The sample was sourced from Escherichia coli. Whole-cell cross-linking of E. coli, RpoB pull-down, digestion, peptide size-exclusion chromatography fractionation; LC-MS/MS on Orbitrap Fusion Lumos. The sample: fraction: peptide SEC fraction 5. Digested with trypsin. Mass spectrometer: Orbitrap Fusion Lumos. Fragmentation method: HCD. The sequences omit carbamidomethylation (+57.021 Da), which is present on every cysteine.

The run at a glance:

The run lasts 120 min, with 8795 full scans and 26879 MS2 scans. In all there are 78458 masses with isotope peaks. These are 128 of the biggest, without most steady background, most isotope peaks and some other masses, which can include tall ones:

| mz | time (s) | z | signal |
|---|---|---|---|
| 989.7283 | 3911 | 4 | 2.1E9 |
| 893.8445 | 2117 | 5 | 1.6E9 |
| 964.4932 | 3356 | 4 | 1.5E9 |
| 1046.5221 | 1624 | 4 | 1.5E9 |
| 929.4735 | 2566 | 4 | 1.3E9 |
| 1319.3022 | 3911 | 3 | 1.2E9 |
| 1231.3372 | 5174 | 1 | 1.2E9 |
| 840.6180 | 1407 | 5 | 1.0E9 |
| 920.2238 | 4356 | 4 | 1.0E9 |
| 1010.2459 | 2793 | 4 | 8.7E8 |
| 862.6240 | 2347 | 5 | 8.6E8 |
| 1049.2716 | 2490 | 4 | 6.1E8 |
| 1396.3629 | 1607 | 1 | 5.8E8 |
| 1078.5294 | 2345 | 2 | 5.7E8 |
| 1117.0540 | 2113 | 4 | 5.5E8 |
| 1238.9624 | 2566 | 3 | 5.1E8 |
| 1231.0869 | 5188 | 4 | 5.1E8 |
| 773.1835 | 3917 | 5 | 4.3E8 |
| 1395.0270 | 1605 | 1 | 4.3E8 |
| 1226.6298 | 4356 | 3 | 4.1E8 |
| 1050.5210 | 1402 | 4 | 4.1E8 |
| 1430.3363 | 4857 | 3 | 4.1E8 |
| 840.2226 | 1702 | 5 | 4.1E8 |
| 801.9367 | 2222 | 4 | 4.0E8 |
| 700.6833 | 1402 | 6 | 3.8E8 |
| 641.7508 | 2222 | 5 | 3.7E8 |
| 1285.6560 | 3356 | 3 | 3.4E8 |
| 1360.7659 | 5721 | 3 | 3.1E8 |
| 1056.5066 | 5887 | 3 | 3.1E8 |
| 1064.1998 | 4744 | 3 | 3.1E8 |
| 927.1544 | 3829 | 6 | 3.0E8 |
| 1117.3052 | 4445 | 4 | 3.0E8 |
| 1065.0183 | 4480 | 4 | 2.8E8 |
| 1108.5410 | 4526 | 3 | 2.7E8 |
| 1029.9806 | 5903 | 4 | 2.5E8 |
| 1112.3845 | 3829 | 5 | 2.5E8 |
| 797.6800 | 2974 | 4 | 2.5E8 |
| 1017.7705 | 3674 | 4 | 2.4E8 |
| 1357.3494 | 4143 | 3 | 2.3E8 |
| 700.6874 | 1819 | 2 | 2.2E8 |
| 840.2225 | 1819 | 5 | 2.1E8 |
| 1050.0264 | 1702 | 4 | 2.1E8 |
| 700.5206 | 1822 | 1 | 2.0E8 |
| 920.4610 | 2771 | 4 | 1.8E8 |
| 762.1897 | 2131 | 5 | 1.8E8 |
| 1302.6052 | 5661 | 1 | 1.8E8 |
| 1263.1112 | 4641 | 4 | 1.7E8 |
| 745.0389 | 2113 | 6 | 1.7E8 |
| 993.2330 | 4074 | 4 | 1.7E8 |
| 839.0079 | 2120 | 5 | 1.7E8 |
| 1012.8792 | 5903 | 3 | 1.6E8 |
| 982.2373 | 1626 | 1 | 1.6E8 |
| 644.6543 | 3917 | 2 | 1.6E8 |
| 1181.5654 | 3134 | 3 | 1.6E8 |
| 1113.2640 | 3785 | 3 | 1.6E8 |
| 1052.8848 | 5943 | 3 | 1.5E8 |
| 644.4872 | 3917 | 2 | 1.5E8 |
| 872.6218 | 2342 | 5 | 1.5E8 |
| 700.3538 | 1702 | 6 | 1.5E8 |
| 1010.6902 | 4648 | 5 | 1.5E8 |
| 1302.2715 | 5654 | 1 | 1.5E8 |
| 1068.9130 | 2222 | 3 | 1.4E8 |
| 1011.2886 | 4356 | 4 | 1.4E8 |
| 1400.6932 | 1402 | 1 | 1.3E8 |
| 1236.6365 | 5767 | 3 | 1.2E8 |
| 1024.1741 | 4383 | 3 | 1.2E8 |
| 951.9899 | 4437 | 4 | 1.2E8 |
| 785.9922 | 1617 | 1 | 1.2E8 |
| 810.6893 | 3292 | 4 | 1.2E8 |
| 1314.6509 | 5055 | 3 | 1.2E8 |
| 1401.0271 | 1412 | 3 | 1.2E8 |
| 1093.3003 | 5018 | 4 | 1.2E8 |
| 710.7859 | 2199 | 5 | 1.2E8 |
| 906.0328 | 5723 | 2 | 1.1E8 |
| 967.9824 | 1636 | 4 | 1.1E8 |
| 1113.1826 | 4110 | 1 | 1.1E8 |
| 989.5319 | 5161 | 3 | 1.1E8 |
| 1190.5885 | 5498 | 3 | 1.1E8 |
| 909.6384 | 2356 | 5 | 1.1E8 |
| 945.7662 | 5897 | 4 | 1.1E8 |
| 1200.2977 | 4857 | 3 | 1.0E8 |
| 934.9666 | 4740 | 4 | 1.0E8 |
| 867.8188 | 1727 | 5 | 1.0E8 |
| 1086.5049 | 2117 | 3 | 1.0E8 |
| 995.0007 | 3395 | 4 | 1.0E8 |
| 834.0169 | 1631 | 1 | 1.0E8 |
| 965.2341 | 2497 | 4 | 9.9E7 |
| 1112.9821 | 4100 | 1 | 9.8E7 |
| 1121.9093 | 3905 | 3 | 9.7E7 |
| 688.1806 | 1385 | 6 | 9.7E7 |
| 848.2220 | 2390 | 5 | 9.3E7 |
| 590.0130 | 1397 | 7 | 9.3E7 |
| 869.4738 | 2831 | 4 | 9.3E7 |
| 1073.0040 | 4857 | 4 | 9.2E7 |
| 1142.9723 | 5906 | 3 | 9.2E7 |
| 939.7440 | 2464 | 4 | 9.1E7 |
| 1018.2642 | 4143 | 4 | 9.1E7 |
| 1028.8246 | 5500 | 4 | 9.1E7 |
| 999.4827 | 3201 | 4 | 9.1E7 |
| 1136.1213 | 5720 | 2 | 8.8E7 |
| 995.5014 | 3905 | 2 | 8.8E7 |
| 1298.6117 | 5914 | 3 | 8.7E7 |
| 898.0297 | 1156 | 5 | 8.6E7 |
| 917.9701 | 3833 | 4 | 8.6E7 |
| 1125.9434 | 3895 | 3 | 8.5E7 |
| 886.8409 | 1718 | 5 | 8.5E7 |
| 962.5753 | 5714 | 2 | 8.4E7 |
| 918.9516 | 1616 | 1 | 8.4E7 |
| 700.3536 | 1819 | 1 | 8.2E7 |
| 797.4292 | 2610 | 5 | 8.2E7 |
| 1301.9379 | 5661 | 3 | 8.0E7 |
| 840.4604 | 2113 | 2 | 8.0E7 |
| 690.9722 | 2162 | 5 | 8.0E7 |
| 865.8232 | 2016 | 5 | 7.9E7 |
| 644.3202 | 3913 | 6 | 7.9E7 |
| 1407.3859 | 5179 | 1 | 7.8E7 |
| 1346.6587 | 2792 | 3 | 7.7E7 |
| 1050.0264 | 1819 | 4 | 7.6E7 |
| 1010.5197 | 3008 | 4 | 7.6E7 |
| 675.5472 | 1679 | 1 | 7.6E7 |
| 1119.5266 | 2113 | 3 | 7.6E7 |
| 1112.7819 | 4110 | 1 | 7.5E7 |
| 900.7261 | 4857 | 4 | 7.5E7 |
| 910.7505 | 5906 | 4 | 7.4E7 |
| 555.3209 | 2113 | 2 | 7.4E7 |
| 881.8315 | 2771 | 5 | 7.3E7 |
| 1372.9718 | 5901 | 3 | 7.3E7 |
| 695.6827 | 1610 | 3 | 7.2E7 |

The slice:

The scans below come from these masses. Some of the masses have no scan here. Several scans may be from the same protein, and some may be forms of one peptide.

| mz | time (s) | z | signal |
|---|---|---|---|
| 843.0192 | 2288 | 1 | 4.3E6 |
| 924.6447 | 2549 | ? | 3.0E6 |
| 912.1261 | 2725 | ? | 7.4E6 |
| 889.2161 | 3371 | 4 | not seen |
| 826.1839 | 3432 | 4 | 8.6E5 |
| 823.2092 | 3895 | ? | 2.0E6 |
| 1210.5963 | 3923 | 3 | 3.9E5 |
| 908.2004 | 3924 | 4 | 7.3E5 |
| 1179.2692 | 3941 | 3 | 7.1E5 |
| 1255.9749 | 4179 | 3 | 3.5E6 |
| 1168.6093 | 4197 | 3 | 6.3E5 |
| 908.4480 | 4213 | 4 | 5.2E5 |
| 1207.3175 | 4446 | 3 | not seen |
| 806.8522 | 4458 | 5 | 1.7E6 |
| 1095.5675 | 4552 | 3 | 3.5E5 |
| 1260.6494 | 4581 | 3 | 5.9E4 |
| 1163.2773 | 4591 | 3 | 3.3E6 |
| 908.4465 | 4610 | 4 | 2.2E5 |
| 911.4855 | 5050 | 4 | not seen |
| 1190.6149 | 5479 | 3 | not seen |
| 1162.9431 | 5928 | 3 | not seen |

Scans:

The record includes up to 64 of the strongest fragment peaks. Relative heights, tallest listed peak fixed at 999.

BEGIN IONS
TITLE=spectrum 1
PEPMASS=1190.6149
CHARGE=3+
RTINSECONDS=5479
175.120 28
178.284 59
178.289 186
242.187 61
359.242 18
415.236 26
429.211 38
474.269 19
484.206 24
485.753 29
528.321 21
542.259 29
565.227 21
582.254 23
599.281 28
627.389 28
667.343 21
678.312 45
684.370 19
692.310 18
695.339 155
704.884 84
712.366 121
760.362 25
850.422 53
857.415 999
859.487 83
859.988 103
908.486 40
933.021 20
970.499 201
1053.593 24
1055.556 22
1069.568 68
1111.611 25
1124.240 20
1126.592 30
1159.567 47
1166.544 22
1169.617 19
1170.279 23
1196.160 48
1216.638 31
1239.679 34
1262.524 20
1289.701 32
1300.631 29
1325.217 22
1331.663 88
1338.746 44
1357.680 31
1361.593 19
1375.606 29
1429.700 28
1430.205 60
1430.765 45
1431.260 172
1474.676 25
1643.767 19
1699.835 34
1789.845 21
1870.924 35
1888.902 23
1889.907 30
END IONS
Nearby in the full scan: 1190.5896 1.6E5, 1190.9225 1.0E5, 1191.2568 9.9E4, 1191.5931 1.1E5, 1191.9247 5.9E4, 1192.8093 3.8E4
Peak annotations: y1 175.120, y12²⁺ 704.884, y15²⁺ 859.487, y16²⁺ 933.021, y18²⁺ 1053.593, y21²⁺ 1196.160, y25²⁺ 1430.765, b6-H2O 692.310, y15²⁺ iso1 859.988
Suggested sequence: SLFQSM(ox)PDAWGIDQLFPVLPLEGLDQVPERR
Estimated confidence: 0.90
Other candidates: nothing close

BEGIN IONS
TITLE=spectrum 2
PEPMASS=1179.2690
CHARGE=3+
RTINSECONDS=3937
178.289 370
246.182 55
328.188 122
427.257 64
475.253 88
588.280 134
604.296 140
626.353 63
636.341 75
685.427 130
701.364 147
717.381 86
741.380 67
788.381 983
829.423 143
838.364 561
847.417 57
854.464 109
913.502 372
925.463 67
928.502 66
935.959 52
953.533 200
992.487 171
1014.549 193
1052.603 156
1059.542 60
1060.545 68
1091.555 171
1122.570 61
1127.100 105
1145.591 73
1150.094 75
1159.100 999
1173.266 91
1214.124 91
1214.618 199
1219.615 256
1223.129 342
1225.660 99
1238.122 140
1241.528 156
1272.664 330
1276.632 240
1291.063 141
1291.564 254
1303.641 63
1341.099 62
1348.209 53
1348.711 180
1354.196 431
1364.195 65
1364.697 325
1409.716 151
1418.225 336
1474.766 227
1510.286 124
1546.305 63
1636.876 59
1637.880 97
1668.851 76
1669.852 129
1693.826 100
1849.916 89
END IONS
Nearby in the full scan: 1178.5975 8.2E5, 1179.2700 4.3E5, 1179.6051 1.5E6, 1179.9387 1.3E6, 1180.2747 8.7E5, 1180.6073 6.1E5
Peak annotations: y6 636.341, y17 1693.826, y17²⁺ 847.417, y19 1849.916, y19²⁺ 925.463, y24²⁺ 1159.100, y25²⁺ 1223.129, y26²⁺ 1272.664, y27²⁺ 1354.196, y28²⁺ 1418.225, y29²⁺ 1474.766, y30²⁺ 1510.286, y33³⁺ 1122.570, b6 588.280, b7 701.364, b8 829.423, b9 992.487, b10 1091.555, b11 1219.615, y24-CH4SO²⁺ 1127.100, y24-H2O²⁺ 1150.094, y25-H2O²⁺ 1214.124, y25-NH3²⁺ 1214.618, y28-NH3²⁺ 1409.716, b16-NH3 1669.852, precursor-H2O³⁺ 1173.266
Suggested sequence: AVGW(diox)AALQYVQPGTIVGVGTGSTAAHFIDALGTM(ox)K
Estimated confidence: 0.35
Other candidates: nothing close

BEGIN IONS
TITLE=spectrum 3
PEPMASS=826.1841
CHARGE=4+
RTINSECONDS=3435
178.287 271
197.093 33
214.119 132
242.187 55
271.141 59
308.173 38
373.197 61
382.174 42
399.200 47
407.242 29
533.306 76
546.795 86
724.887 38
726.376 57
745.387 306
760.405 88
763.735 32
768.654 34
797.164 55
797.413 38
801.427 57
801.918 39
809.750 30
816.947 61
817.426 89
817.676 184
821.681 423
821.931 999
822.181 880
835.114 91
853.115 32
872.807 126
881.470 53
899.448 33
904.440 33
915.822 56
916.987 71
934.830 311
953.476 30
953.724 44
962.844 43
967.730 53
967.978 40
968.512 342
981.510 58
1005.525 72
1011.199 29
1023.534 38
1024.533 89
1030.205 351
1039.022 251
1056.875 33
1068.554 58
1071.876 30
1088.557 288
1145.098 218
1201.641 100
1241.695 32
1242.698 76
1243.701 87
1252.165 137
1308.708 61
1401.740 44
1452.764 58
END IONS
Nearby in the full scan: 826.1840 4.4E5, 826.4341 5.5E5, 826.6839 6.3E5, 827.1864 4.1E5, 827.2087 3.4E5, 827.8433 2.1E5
Peak annotations: y5 533.306, y7 745.387, y7²⁺ 373.197, y10²⁺ 546.795, y13²⁺ 724.887, y14²⁺ 760.405, y15²⁺ 816.947, y16²⁺ 881.470, y17²⁺ 916.987, y18²⁺ 981.510, y19²⁺ 1039.022, y20²⁺ 1088.557, y21²⁺ 1145.098, y21³⁺ 763.735, y22²⁺ 1201.641, y22³⁺ 801.427, y23²⁺ 1252.165, y23³⁺ 835.114, y24²⁺ 1308.708, y24³⁺ 872.807, y25³⁺ 915.822, y26²⁺ 1401.740, y26³⁺ 934.830, y27³⁺ 968.512, y28³⁺ 1011.199, y29³⁺ 1030.205, b2 214.119, b3 271.141, b4 399.200, b24³⁺ 853.115, b2-NH3 197.093, b4-NH3 382.174, precursor-H2O⁴⁺ 821.681, precursor-NH3⁴⁺ 821.931, precursor-NH3⁴⁺ iso1 822.181
Suggested sequence: VNGQTGELTLLVDEAELAAREPHIPDLSASR
Estimated confidence: 0.99
Other candidates: nothing close

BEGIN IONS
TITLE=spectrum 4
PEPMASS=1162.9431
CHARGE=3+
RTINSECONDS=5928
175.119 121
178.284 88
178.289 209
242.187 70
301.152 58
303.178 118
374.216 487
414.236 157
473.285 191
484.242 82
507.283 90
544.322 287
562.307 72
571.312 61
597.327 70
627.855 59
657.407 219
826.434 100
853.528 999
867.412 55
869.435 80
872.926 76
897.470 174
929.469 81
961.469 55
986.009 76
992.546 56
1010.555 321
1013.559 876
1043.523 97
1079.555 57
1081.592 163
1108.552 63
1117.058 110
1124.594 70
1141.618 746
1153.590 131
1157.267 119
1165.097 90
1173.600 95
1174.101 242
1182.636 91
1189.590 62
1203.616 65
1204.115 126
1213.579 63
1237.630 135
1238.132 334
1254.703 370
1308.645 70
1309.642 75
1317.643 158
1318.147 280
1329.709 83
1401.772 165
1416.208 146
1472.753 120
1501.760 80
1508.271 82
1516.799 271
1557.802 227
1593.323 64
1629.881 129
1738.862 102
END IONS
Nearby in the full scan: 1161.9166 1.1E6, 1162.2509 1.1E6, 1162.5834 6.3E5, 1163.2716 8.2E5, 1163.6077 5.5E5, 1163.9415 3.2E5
Peak annotations: y1 175.119, y2 303.178, y3 374.216, y4 473.285, y5 544.322, y6 657.407, y8 853.528, y9 1013.559, y9²⁺ 507.283, y10 1141.618, y10²⁺ 571.312, y11 1254.703, y11²⁺ 627.855, y12 1401.772, y13 1516.799, y14 1629.881, y19²⁺ 1079.555, y21²⁺ 1203.616, b3 301.152, b4 414.236, b8 826.434, b9 897.470, b10 1010.555, b11 1081.592, b12 1182.636, b13 1329.709, b15 1501.760, b17²⁺ 872.926, b18²⁺ 929.469, b19²⁺ 986.009, b20²⁺ 1043.523, b21²⁺ 1117.058, b22²⁺ 1173.600, b23²⁺ 1237.630, b24²⁺ 1317.643, y10-NH3 1124.594, b10-H2O 992.546, b21-NH3²⁺ 1108.552, b22-NH3²⁺ 1165.097, b24-H2O²⁺ 1308.645, precursor-NH3³⁺ 1157.267, KL internal 242.187, PSDLA internal 484.242, PSDLAI internal 597.327, b22²⁺ iso1 1174.101, y21²⁺ iso1 1204.115, b23²⁺ iso1 1238.132, b24²⁺ iso1 1318.147
Suggested sequence: DGKLPSDLAIATFGDNELLDFLQCPVLAVAQR
Estimated confidence: 0.99
Other candidates: nothing close

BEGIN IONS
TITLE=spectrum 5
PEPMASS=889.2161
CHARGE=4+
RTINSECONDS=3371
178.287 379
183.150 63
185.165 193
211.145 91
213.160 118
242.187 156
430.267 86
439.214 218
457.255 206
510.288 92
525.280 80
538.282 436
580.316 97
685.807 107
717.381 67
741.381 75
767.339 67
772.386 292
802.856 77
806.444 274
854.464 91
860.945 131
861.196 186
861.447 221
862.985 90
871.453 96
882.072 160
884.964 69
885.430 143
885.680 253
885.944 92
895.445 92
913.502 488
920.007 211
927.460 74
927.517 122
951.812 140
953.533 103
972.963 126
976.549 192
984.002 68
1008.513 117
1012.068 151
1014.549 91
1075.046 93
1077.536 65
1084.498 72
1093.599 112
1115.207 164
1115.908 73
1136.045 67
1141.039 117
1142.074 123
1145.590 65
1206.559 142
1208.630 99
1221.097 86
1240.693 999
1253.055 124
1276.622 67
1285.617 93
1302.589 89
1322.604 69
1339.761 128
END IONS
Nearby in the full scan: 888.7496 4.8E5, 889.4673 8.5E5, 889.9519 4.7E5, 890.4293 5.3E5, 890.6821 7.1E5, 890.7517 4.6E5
Peak annotations: y7 772.386, y8 871.453, y9 1008.513, y11 1208.630, y17²⁺ 927.460, y18²⁺ 984.002, y30³⁺ 1077.536, y32⁴⁺ 860.945, b2 211.145, b11²⁺ 580.316, a2 183.150, precursor-NH3⁴⁺ 884.964, y32⁴⁺ iso1 861.196, y32⁴⁺ iso2 861.447
Suggested sequence: LPLGNATQVQHLSDLLNMSDVVSLHVPENPSTK
Estimated confidence: 0.90
Other candidates: nothing close

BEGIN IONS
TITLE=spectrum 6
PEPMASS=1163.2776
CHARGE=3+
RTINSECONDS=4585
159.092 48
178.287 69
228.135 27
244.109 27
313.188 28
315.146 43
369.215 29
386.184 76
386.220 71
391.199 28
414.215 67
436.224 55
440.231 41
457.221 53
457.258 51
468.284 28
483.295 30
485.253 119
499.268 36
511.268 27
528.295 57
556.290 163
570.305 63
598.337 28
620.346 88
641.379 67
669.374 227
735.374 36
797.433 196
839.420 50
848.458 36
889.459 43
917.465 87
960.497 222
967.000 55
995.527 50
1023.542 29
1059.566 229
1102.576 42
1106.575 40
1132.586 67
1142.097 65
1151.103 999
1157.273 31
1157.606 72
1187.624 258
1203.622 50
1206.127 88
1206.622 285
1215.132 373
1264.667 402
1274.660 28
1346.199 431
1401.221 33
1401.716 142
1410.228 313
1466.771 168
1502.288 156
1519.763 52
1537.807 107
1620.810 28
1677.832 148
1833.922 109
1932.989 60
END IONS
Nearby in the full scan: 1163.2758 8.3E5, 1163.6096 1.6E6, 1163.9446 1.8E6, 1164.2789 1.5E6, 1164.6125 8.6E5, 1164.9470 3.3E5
Peak annotations: y4 436.224, y6 620.346, y7 735.374, y8 848.458, y9 995.527, y10 1132.586, y11 1203.622, y12 1274.660, y15 1519.763, y16 1620.810, y17 1677.832, y17²⁺ 839.420, y19 1833.922, y19²⁺ 917.465, y20 1932.989, y20²⁺ 967.000, y21²⁺ 1023.542, y23²⁺ 1102.576, y24²⁺ 1151.103, y25²⁺ 1215.132, y26²⁺ 1264.667, y27²⁺ 1346.199, y28²⁺ 1410.228, y29²⁺ 1466.771, y30²⁺ 1502.288, y31²⁺ 1537.807, y33³⁺ 1106.575, b3 228.135, b4 414.215, b5 485.253, b6 556.290, b7 669.374, b8 797.433, b9 960.497, b10 1059.566, b11 1187.624, y24-H2O²⁺ 1142.097, y25-H2O²⁺ 1206.127, y25-NH3²⁺ 1206.622, y28-H2O²⁺ 1401.221, y28-NH3²⁺ 1401.716, a4 386.220, a5 457.258, a6 528.295, a7 641.379, precursor-H2O³⁺ 1157.273, precursor-NH3³⁺ 1157.606, GW internal 244.109, ALQ internal 313.188, GWA internal 315.146, PGTI internal 369.215, GWAA internal 386.184, QYV internal 391.199, PGTIV internal 468.284, W immonium 159.092
Suggested sequence: AVGWAALQYVQPGTIVGVGTGSTAAHFIDALGTMK
Estimated confidence: 0.99
Other candidates: nothing close

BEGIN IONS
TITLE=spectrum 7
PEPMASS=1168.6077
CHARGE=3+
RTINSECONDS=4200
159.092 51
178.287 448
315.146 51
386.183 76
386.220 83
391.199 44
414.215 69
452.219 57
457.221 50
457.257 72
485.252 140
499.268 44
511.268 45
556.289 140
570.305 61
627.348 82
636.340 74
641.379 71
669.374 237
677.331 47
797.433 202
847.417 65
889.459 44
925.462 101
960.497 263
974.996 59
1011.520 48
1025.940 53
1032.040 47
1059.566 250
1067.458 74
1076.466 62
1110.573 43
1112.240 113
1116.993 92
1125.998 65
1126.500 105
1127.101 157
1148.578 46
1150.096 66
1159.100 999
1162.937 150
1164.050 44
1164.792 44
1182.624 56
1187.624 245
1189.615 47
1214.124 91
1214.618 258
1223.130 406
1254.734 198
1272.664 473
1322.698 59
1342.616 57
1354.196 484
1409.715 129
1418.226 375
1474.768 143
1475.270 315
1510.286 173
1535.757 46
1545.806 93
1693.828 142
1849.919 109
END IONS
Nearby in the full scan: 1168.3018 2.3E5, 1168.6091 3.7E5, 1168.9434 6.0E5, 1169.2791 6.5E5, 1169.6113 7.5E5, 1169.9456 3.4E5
Against scan 6, this peptide measures about 15.99 Da heavier. Shared peaks include that scan's b4, b5, b6, b7, b8, b9, b10 and b11. Shifted by that mass: that scan's y4 to 452.219, y6 to 636.340, y9 to 1011.520, y10 to 1148.578, y15 to 1535.757.
Peak annotations: y4 452.219, y6 636.340, y9 1011.520, y10 1148.578, y15 1535.757, y17 1693.828, y17²⁺ 847.417, y19 1849.919, y19²⁺ 925.462, y20²⁺ 974.996, y23²⁺ 1110.573, y24²⁺ 1159.100, y25²⁺ 1223.130, y26²⁺ 1272.664, y27²⁺ 1354.196, y28²⁺ 1418.226, y29²⁺ 1474.768, y30²⁺ 1510.286, y31²⁺ 1545.806, b4 414.215, b5 485.252, b6 556.289, b7 669.374, b8 797.433, b9 960.497, b10 1059.566, b11 1187.624, y24-CH4SO²⁺ 1127.101, y24-H2O²⁺ 1150.096, y25-H2O²⁺ 1214.124, y25-NH3²⁺ 1214.618, y28-NH3²⁺ 1409.715, a4 386.220, a5 457.257, a7 641.379, precursor-NH3³⁺ 1162.937, GWA internal 315.146, GWAA internal 386.183, QYV internal 391.199, W immonium 159.092, y29²⁺ iso1 1475.270
Suggested sequence: AVGWAALQYVQPGTIVGVGTGSTAAHFIDALGTM(ox)K
Estimated confidence: 0.99
Other candidates: nothing close

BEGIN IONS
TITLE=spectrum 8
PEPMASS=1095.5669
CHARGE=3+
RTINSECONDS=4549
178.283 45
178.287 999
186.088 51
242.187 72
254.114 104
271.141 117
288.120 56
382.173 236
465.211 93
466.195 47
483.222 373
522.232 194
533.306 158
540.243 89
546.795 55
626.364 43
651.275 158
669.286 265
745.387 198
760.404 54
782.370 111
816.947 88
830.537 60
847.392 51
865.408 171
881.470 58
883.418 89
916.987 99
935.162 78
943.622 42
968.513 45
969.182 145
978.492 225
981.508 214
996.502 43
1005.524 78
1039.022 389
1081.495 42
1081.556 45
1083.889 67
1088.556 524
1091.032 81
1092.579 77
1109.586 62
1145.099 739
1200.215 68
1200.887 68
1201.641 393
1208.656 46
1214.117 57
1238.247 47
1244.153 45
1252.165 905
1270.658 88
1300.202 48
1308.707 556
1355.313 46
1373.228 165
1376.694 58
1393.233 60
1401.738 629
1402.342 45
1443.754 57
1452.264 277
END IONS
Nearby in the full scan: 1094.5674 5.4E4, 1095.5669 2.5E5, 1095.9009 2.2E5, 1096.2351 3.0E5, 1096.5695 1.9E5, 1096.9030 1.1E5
Peak annotations: y5 533.306, y7 745.387, y10 1092.579, y10²⁺ 546.795, y14²⁺ 760.404, y15²⁺ 816.947, y16²⁺ 881.470, y17²⁺ 916.987, y18²⁺ 981.508, y19²⁺ 1039.022, y20²⁺ 1088.556, y21²⁺ 1145.099, y22²⁺ 1201.641, y23²⁺ 1252.165, y24²⁺ 1308.707, y25²⁺ 1373.228, y26²⁺ 1401.738, y27²⁺ 1452.264, b3 254.114, b4 382.173, b5 483.222, b6 540.243, b7 669.286, b8 782.370, b9 883.418, b10 996.502, b11 1109.586, b12 1208.656, b23²⁺ 1214.117, b24²⁺ 1270.658, b26²⁺ 1376.694, y24-NH3²⁺ 1300.202, y26-NH3²⁺ 1393.233, y27-NH3²⁺ 1443.754, b5-H2O 465.211, b5-NH3 466.195, b6-H2O 522.232, b7-H2O 651.275, b9-H2O 865.408, b10-H2O 978.492, a10 968.513, GQ internal 186.088, TGE internal 288.120
Suggested sequence: VN(-nh3)GQTGELTLLVDEAELAAREPHIPDLSASR
Estimated confidence: 0.45
Other candidates: VNGQ(-nh3)TGELTLLVDEAELAAREPHIPDLSASR, probability 0.30
Localization is not certain.

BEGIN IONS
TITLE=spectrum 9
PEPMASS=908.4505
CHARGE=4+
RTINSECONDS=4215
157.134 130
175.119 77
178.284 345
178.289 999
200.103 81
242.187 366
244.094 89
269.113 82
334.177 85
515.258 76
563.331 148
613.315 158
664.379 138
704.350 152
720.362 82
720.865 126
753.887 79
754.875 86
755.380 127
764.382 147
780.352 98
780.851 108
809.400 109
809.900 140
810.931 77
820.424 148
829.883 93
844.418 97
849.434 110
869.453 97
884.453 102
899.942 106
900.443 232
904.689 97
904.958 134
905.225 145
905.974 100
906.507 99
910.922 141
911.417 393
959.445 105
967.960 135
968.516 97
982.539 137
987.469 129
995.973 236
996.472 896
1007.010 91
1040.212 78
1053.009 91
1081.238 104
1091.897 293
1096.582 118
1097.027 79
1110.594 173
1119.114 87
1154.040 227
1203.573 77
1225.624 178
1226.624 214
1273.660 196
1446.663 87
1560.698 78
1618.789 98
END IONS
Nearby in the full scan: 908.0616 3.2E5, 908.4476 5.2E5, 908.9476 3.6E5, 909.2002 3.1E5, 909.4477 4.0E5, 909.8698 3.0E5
Peak annotations: y7 844.418, y8 959.445, y14²⁺ 780.352, y15²⁺ 829.883, y16²⁺ 911.417, y17²⁺ 967.960, y18²⁺ 996.472, y19²⁺ 1053.009, y21²⁺ 1154.040, y22²⁺ 1203.573, b8 869.453, b9 982.539, b10 1096.582, b11 1225.624, b11²⁺ 613.315, b13²⁺ 720.362, b15²⁺ 820.424, y2-H2O 242.187, y18-H2O²⁺ 987.469, b14-H2O²⁺ 754.875, DGA internal 244.094, GIY internal 334.177, b13²⁺ iso1 720.865, b14-H2O²⁺ iso1 755.380, y14²⁺ iso1 780.851, b11 iso1 1226.624
Suggested sequence: SLGIHVFDLNEVDSLGIYVDGADEIN(deam)GHMQMIK
Estimated confidence: 0.90
Other candidates: nothing close

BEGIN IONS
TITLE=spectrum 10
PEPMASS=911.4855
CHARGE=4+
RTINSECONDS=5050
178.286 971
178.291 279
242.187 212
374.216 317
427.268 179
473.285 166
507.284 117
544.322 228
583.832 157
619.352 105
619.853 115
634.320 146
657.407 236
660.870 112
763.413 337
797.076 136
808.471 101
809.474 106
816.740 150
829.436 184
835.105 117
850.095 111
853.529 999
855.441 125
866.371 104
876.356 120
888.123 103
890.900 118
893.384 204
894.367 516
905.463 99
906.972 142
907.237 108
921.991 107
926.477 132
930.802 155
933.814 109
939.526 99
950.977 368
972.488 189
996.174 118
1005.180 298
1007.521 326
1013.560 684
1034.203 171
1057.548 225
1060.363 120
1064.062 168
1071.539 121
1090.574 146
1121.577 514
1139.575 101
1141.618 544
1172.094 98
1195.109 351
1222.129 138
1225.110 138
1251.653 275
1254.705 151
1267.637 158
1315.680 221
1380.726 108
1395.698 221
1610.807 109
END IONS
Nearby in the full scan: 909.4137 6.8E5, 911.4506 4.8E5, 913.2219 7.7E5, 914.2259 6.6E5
Against scan 4, the neutral mass is about 156.11 Da heavier. The peaks in common include that scan's y4, y5, y6, y8, y9, y9²⁺, y10 and y11. Moved by the same mass, divided by the ion's charge: scan 4's b17²⁺ to 950.977 (b18²⁺ here), b18²⁺ to 1007.521 (b19²⁺ here), b19²⁺ to 1064.062 (b20²⁺ here), b20²⁺ to 1121.577 (b21²⁺ here), b21²⁺ to 1195.109 (b22²⁺ here).
Peak annotations: y3 374.216, y4 473.285, y5 544.322, y6 657.407, y8 853.529, y8²⁺ 427.268, y9 1013.560, y9²⁺ 507.284, y10 1141.618, y11 1254.705, b11²⁺ 583.832, b12²⁺ 619.352, b16²⁺ 829.436, b18²⁺ 950.977, b18³⁺ 634.320, b19²⁺ 1007.521, b20²⁺ 1064.062, b21²⁺ 1121.577, b22²⁺ 1195.109, b22³⁺ 797.076, b23²⁺ 1251.653, b24²⁺ 1315.680, b25²⁺ 1395.698, b25³⁺ 930.802, b27³⁺ 996.174, b29³⁺ 1057.548, b30³⁺ 1090.574, b13-H2O²⁺ 660.870, b15-NH3²⁺ 763.413, precursor-H2O⁴⁺ 906.972, KL internal 242.187, b12²⁺ iso1 619.853
Suggested sequence: RDGKLPSDLAIATFGDNELLDFLQCPVLAVAQR
Estimated confidence: 0.90
Other candidates: nothing close

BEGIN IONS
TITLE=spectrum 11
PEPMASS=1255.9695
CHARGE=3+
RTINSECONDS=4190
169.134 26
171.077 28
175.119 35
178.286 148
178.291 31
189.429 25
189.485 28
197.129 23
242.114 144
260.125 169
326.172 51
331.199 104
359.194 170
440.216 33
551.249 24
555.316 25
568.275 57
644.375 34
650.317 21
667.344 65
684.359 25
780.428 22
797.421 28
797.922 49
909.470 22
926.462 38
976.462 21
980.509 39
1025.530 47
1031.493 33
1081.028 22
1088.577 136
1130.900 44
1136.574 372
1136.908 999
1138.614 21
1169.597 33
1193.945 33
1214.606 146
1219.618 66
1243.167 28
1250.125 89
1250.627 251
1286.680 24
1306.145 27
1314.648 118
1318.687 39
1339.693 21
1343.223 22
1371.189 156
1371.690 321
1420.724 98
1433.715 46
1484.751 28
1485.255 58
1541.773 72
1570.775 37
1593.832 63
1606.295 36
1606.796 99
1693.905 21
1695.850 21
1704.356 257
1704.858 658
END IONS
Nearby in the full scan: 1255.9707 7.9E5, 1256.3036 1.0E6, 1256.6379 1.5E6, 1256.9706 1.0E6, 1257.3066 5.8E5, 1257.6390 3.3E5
Peak annotations: y1 175.119, y6 644.375, y10 1088.577, y11 1219.618, y12 1318.687, y13 1433.715, y14 1570.775, y18²⁺ 1031.493, y19²⁺ 1081.028, y22²⁺ 1214.606, y23²⁺ 1250.125, y24²⁺ 1314.648, y25²⁺ 1371.189, y26²⁺ 1420.724, y27²⁺ 1484.751, y28²⁺ 1541.773, y29²⁺ 1606.295, y31²⁺ 1704.356, y32³⁺ 1169.597, b3 260.125, b4 359.194, b6 555.316, b7 684.359, b9 926.462, b10 1025.530, b11 1138.614, y24-NH3²⁺ 1306.145, y31-NH3²⁺ 1695.850, b2-H2O 171.077, b3-H2O 242.114, b12-NH3 1250.627, a4 331.199, VP-CO internal 169.134, VP internal 197.129, PVE internal 326.172, PVEN internal 440.216, PVENQ internal 568.275, PVENQV internal 667.344, y25²⁺ iso1 1371.690, y27²⁺ iso1 1485.255, y29²⁺ iso1 1606.796, y31²⁺ iso1 1704.858
Suggested sequence: TSAVPVENQVIEAPAVVFESQHDVMPAFEAGLLDR
Estimated confidence: 0.99
Other candidates: nothing close

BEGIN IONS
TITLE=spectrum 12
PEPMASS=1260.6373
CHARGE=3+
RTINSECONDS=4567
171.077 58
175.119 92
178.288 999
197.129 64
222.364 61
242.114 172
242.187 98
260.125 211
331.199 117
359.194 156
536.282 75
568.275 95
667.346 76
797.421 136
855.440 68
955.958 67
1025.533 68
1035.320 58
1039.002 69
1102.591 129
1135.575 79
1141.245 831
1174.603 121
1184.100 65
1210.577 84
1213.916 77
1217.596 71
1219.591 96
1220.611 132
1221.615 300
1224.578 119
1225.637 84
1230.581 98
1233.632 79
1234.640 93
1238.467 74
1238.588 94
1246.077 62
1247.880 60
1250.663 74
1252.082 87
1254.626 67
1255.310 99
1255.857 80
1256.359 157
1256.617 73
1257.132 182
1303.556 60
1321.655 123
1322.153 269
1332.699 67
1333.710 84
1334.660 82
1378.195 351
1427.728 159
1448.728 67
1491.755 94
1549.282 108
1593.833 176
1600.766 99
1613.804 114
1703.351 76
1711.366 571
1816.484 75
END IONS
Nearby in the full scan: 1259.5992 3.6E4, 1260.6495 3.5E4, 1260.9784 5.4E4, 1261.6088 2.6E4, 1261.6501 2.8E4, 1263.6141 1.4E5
Peak annotations: y1 175.119, y10 1102.591, y11 1233.632, y12 1332.699, y22²⁺ 1221.615, y23²⁺ 1257.132, y24²⁺ 1321.655, y25²⁺ 1378.195, y26²⁺ 1427.728, y27²⁺ 1491.755, y31²⁺ 1711.366, b3 260.125, b4 359.194, b10 1025.533, y17-H2O²⁺ 955.958, b2-H2O 171.077, b3-H2O 242.114, a4 331.199, precursor-H2O³⁺ 1254.626, PVENQ internal 568.275, PVENQV internal 667.346, y11 iso1 1234.640, y24²⁺ iso1 1322.153, y12 iso1 1333.710
Suggested sequence: TSAVPVENQVIEAPAVVFESQHDVMPAFE(me)AGLLDR
Estimated confidence: 0.25
Other candidates: TSAVPVENQVIEAPAVVFESQHDVMPAFEAGLLD(me)R, probability 0.10
Localization is not certain.

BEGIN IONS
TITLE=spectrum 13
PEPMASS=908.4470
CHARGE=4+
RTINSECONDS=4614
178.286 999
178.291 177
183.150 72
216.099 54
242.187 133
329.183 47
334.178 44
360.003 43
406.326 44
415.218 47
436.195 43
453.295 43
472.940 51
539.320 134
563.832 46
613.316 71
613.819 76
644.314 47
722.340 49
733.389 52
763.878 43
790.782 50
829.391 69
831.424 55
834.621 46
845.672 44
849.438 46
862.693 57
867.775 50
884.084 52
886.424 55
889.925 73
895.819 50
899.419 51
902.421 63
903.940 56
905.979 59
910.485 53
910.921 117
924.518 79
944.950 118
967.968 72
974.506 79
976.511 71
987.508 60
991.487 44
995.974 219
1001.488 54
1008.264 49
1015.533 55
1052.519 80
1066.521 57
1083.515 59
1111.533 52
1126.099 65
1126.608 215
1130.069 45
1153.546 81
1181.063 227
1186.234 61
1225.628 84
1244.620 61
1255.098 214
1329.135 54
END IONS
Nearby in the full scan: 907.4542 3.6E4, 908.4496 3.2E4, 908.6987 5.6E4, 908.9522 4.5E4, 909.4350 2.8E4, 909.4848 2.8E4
Peak annotations: y13²⁺ 722.340, y15²⁺ 829.391, y16²⁺ 910.921, y18²⁺ 995.974, y19²⁺ 1052.519, y21²⁺ 1153.546, b11 1225.628, b11²⁺ 613.316, b14²⁺ 763.878, y2-H2O 242.187, precursor-NH3⁴⁺ 903.940, b11²⁺ iso1 613.819
Suggested sequence: SLGIHVFDLNEVDSLGIYVDGADEINGHMQMIK picked at isotope +1
Estimated confidence: 0.55
Other candidates: nothing close

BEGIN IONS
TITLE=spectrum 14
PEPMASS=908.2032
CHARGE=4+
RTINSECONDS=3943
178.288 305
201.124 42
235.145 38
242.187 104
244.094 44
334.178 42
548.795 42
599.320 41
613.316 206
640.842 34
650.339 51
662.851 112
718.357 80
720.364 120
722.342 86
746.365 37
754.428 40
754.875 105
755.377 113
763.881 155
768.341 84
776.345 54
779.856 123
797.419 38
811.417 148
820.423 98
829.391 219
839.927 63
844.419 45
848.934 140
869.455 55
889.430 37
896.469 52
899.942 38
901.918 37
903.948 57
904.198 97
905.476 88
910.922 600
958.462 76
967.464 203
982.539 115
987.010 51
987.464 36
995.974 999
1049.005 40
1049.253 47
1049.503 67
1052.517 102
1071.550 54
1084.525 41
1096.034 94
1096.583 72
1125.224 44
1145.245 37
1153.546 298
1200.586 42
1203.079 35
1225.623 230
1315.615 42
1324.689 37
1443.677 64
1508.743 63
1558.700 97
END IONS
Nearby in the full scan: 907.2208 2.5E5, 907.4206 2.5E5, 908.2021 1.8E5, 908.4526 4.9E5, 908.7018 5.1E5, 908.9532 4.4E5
Relative to scan 9, this peptide measures about 0.99 Da lighter. The peaks in common include scan 9's b8, b9, b10, b11, b11²⁺, b13²⁺, b15²⁺ and y7. Moved by the same mass, divided by the ion's charge: scan 9's y8 to 958.462, y14²⁺ to 779.856, y15²⁺ to 829.391, y16²⁺ to 910.922, y17²⁺ to 967.464.
Peak annotations: y5 650.339, y7 844.419, y8 958.462, y9 1071.550, y10 1200.586, y11 1315.615, y13 1443.677, y13²⁺ 722.342, y14 1558.700, y14²⁺ 779.856, y15²⁺ 829.391, y16²⁺ 910.922, y17²⁺ 967.464, y18²⁺ 995.974, y19²⁺ 1052.517, y20²⁺ 1096.034, y21²⁺ 1153.546, y22²⁺ 1203.079, b2 201.124, b7 754.428, b8 869.455, b9 982.539, b10 1096.583, b10²⁺ 548.795, b11 1225.623, b11²⁺ 613.316, b12 1324.689, b12²⁺ 662.851, b13²⁺ 720.364, b14²⁺ 763.881, b15²⁺ 820.423, b16²⁺ 848.934, b17²⁺ 905.476, b18²⁺ 987.010, y2-H2O 242.187, y16-H2O²⁺ 901.918, y18-NH3²⁺ 987.464, b14-H2O 1508.743, b14-H2O²⁺ 754.875, b15-H2O²⁺ 811.417, b16-H2O²⁺ 839.927, b17-H2O²⁺ 896.469, precursor-NH3⁴⁺ 903.948, NE internal 244.094, GIY internal 334.178, b14-H2O²⁺ iso1 755.377, precursor-NH3⁴⁺ iso1 904.198
Suggested sequence: SLGIHVFDLNEVDSLGIYVDGADEINGHMQMIK
Estimated confidence: 0.99
Other candidates: nothing close

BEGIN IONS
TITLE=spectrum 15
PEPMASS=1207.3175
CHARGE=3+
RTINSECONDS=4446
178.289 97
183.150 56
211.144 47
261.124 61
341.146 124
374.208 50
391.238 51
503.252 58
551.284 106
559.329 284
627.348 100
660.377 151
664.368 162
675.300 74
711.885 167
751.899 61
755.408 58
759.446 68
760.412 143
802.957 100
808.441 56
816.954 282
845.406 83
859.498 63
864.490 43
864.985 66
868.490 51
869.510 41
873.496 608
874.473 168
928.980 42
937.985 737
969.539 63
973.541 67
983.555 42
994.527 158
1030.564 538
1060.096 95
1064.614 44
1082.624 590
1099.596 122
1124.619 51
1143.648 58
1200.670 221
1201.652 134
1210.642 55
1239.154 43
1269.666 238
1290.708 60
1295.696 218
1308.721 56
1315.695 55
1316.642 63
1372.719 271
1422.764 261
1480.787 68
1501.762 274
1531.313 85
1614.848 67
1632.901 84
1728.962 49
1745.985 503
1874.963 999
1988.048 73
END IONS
Peak annotations: y3 391.238, y5 559.329, y6 660.377, y7 759.446, y8 874.473, y9 973.541, y10 1030.564, y11 1143.648, y12 1200.670, y13 1315.695, y14 1372.719, y15 1501.762, y16 1614.848, y18 1874.963, y18²⁺ 937.985, y19 1988.048, y19²⁺ 994.527, y21²⁺ 1099.596, y24²⁺ 1269.666, b8 869.510, b9 983.555, b10 1082.624, b12 1308.721, b13 1422.764, b13²⁺ 711.885, b14²⁺ 760.412, b15 1632.901, b15²⁺ 816.954, b16 1745.985, b16²⁺ 873.496, b19²⁺ 1060.096, b20²⁺ 1124.619, b22²⁺ 1210.642, b23²⁺ 1239.154, b24²⁺ 1295.696, b28²⁺ 1480.787, b29²⁺ 1531.313, y3-NH3 374.208, y18-H2O²⁺ 928.980, b10-H2O 1064.614, b12-H2O 1290.708, b14-NH3²⁺ 751.899, b15-NH3²⁺ 808.441, b16-NH3 1728.962, b16-H2O²⁺ 864.490, b16-NH3²⁺ 864.985, precursor-NH3³⁺ 1201.652, PI-CO internal 183.150, PI internal 211.144, PY internal 261.124, PEN internal 341.146, PYIE internal 503.252, PENPI internal 551.284, PENPII internal 664.368, PYIEGD internal 675.300
Suggested sequence: ITLQN(deam)GKLNVPENPIIPYIEGDGIGVDVTPAMLK
Estimated confidence: 0.70
Other candidates: ITLQNGKLN(deam)VPENPIIPYIEGDGIGVDVTPAMLK, probability 0.10
Localization is not certain.

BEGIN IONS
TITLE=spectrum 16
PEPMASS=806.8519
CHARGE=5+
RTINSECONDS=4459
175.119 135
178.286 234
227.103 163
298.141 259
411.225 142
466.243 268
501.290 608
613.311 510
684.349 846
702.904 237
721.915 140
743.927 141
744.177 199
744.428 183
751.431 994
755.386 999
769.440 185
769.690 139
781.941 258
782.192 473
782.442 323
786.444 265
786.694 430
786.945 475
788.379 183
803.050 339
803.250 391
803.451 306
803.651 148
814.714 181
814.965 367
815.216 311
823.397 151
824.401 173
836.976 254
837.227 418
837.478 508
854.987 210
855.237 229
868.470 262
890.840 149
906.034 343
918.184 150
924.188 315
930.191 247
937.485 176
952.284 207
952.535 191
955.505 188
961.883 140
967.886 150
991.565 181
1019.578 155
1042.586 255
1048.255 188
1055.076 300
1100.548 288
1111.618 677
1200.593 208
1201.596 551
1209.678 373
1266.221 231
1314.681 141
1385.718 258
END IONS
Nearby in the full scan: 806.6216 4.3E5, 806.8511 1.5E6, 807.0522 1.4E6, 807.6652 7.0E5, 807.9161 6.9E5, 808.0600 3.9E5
Peak annotations: y1 175.119, y3 466.243, y4 613.311, y5 684.349, y6 755.386, y7 868.470, y8 955.505, b26³⁺ 930.191, b27³⁺ 967.886, b28³⁺ 991.565, y8-H2O 937.485, precursor-NH3⁵⁺ 803.050, PDVV internal 411.225, precursor-NH3⁵⁺ iso1 803.250, precursor-NH3⁵⁺ iso2 803.451, precursor-NH3⁵⁺ iso3 803.651
Suggested sequence: ILEGLKPILAEFKPDVVLVHGDTTTTLATSLAAFYQR picked at isotope +2
Estimated confidence: 0.90
Other candidates: nothing close

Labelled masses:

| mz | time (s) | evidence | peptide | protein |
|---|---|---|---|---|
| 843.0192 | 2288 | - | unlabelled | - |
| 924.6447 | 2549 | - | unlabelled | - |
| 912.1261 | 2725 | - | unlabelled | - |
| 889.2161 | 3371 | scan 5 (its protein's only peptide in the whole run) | LPLGNATQVQHLSDLLNMSDVVSLHVPENPSTK | serA (rests on one peptide) |
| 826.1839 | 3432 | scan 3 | VNGQTGELTLLVDEAELAAREPHIPDLSASR | edd |
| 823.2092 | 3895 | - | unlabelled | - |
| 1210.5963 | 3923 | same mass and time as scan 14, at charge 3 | SLGIHVFDLNEVDSLGIYVDGADEINGHMQMIK | rpiA |
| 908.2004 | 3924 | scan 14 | SLGIHVFDLNEVDSLGIYVDGADEINGHMQMIK | rpiA |
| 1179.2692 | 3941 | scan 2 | AVGW(diox)AALQYVQPGTIVGVGTGSTAAHFIDALGTM(ox)K (only a guess) | rpiA, if the peptide is right |
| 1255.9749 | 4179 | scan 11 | TSAVPVENQVIEAPAVVFESQHDVMPAFEAGLLDR | edd |
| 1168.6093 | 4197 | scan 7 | AVGWAALQYVQPGTIVGVGTGSTAAHFIDALGTM(ox)K | rpiA |
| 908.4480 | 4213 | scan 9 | SLGIHVFDLNEVDSLGIYVDGADEIN(deam)GHMQMIK | rpiA |
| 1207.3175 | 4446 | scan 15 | ITLQN(deam)GKLNVPENPIIPYIEGDGIGVDVTPAMLK (uncertain) | icd, if the peptide is right |
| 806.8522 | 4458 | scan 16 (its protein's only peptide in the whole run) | ILEGLKPILAEFKPDVVLVHGDTTTTLATSLAAFYQR picked at isotope +2 | wecB (rests on one peptide) |
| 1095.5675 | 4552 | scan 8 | VN(-nh3)GQTGELTLLVDEAELAAREPHIPDLSASR (only a guess) | edd, if the peptide is right |
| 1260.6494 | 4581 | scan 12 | TSAVPVENQVIEAPAVVFESQHDVMPAFE(me)AGLLDR (only a guess) | edd, if the peptide is right |
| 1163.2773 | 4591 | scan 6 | AVGWAALQYVQPGTIVGVGTGSTAAHFIDALGTMK | rpiA |
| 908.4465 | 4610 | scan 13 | SLGIHVFDLNEVDSLGIYVDGADEINGHMQMIK picked at isotope +1 (uncertain) | rpiA, if the peptide is right |
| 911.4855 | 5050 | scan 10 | RDGKLPSDLAIATFGDNELLDFLQCPVLAVAQR | cra |
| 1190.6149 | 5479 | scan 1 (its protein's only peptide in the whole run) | SLFQSM(ox)PDAWGIDQLFPVLPLEGLDQVPERR | speA (rests on one peptide) |
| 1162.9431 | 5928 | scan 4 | DGKLPSDLAIATFGDNELLDFLQCPVLAVAQR | cra |

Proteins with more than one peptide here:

- Scans 3 and 11: 2 peptides of Phosphogluconate dehydratase (edd, P0ADF7). These scans cover residues 434-468 and 546-576 of its 603 residues. Scans 8 and 12 may belong here too.
- Scans 4 and 10: 2 peptides of Catabolite repressor/activator (cra, P0ACP3). These scans cover residues 260-292 of its 334 residues.
- Scans 6, 7, 9 and 14: 2 peptides of Ribose-5-phosphate isomerase A (rpiA, P0A7Z2). These scans cover residues 9-43 and 62-94 of its 219 residues. Scans 2 and 13 may belong here too.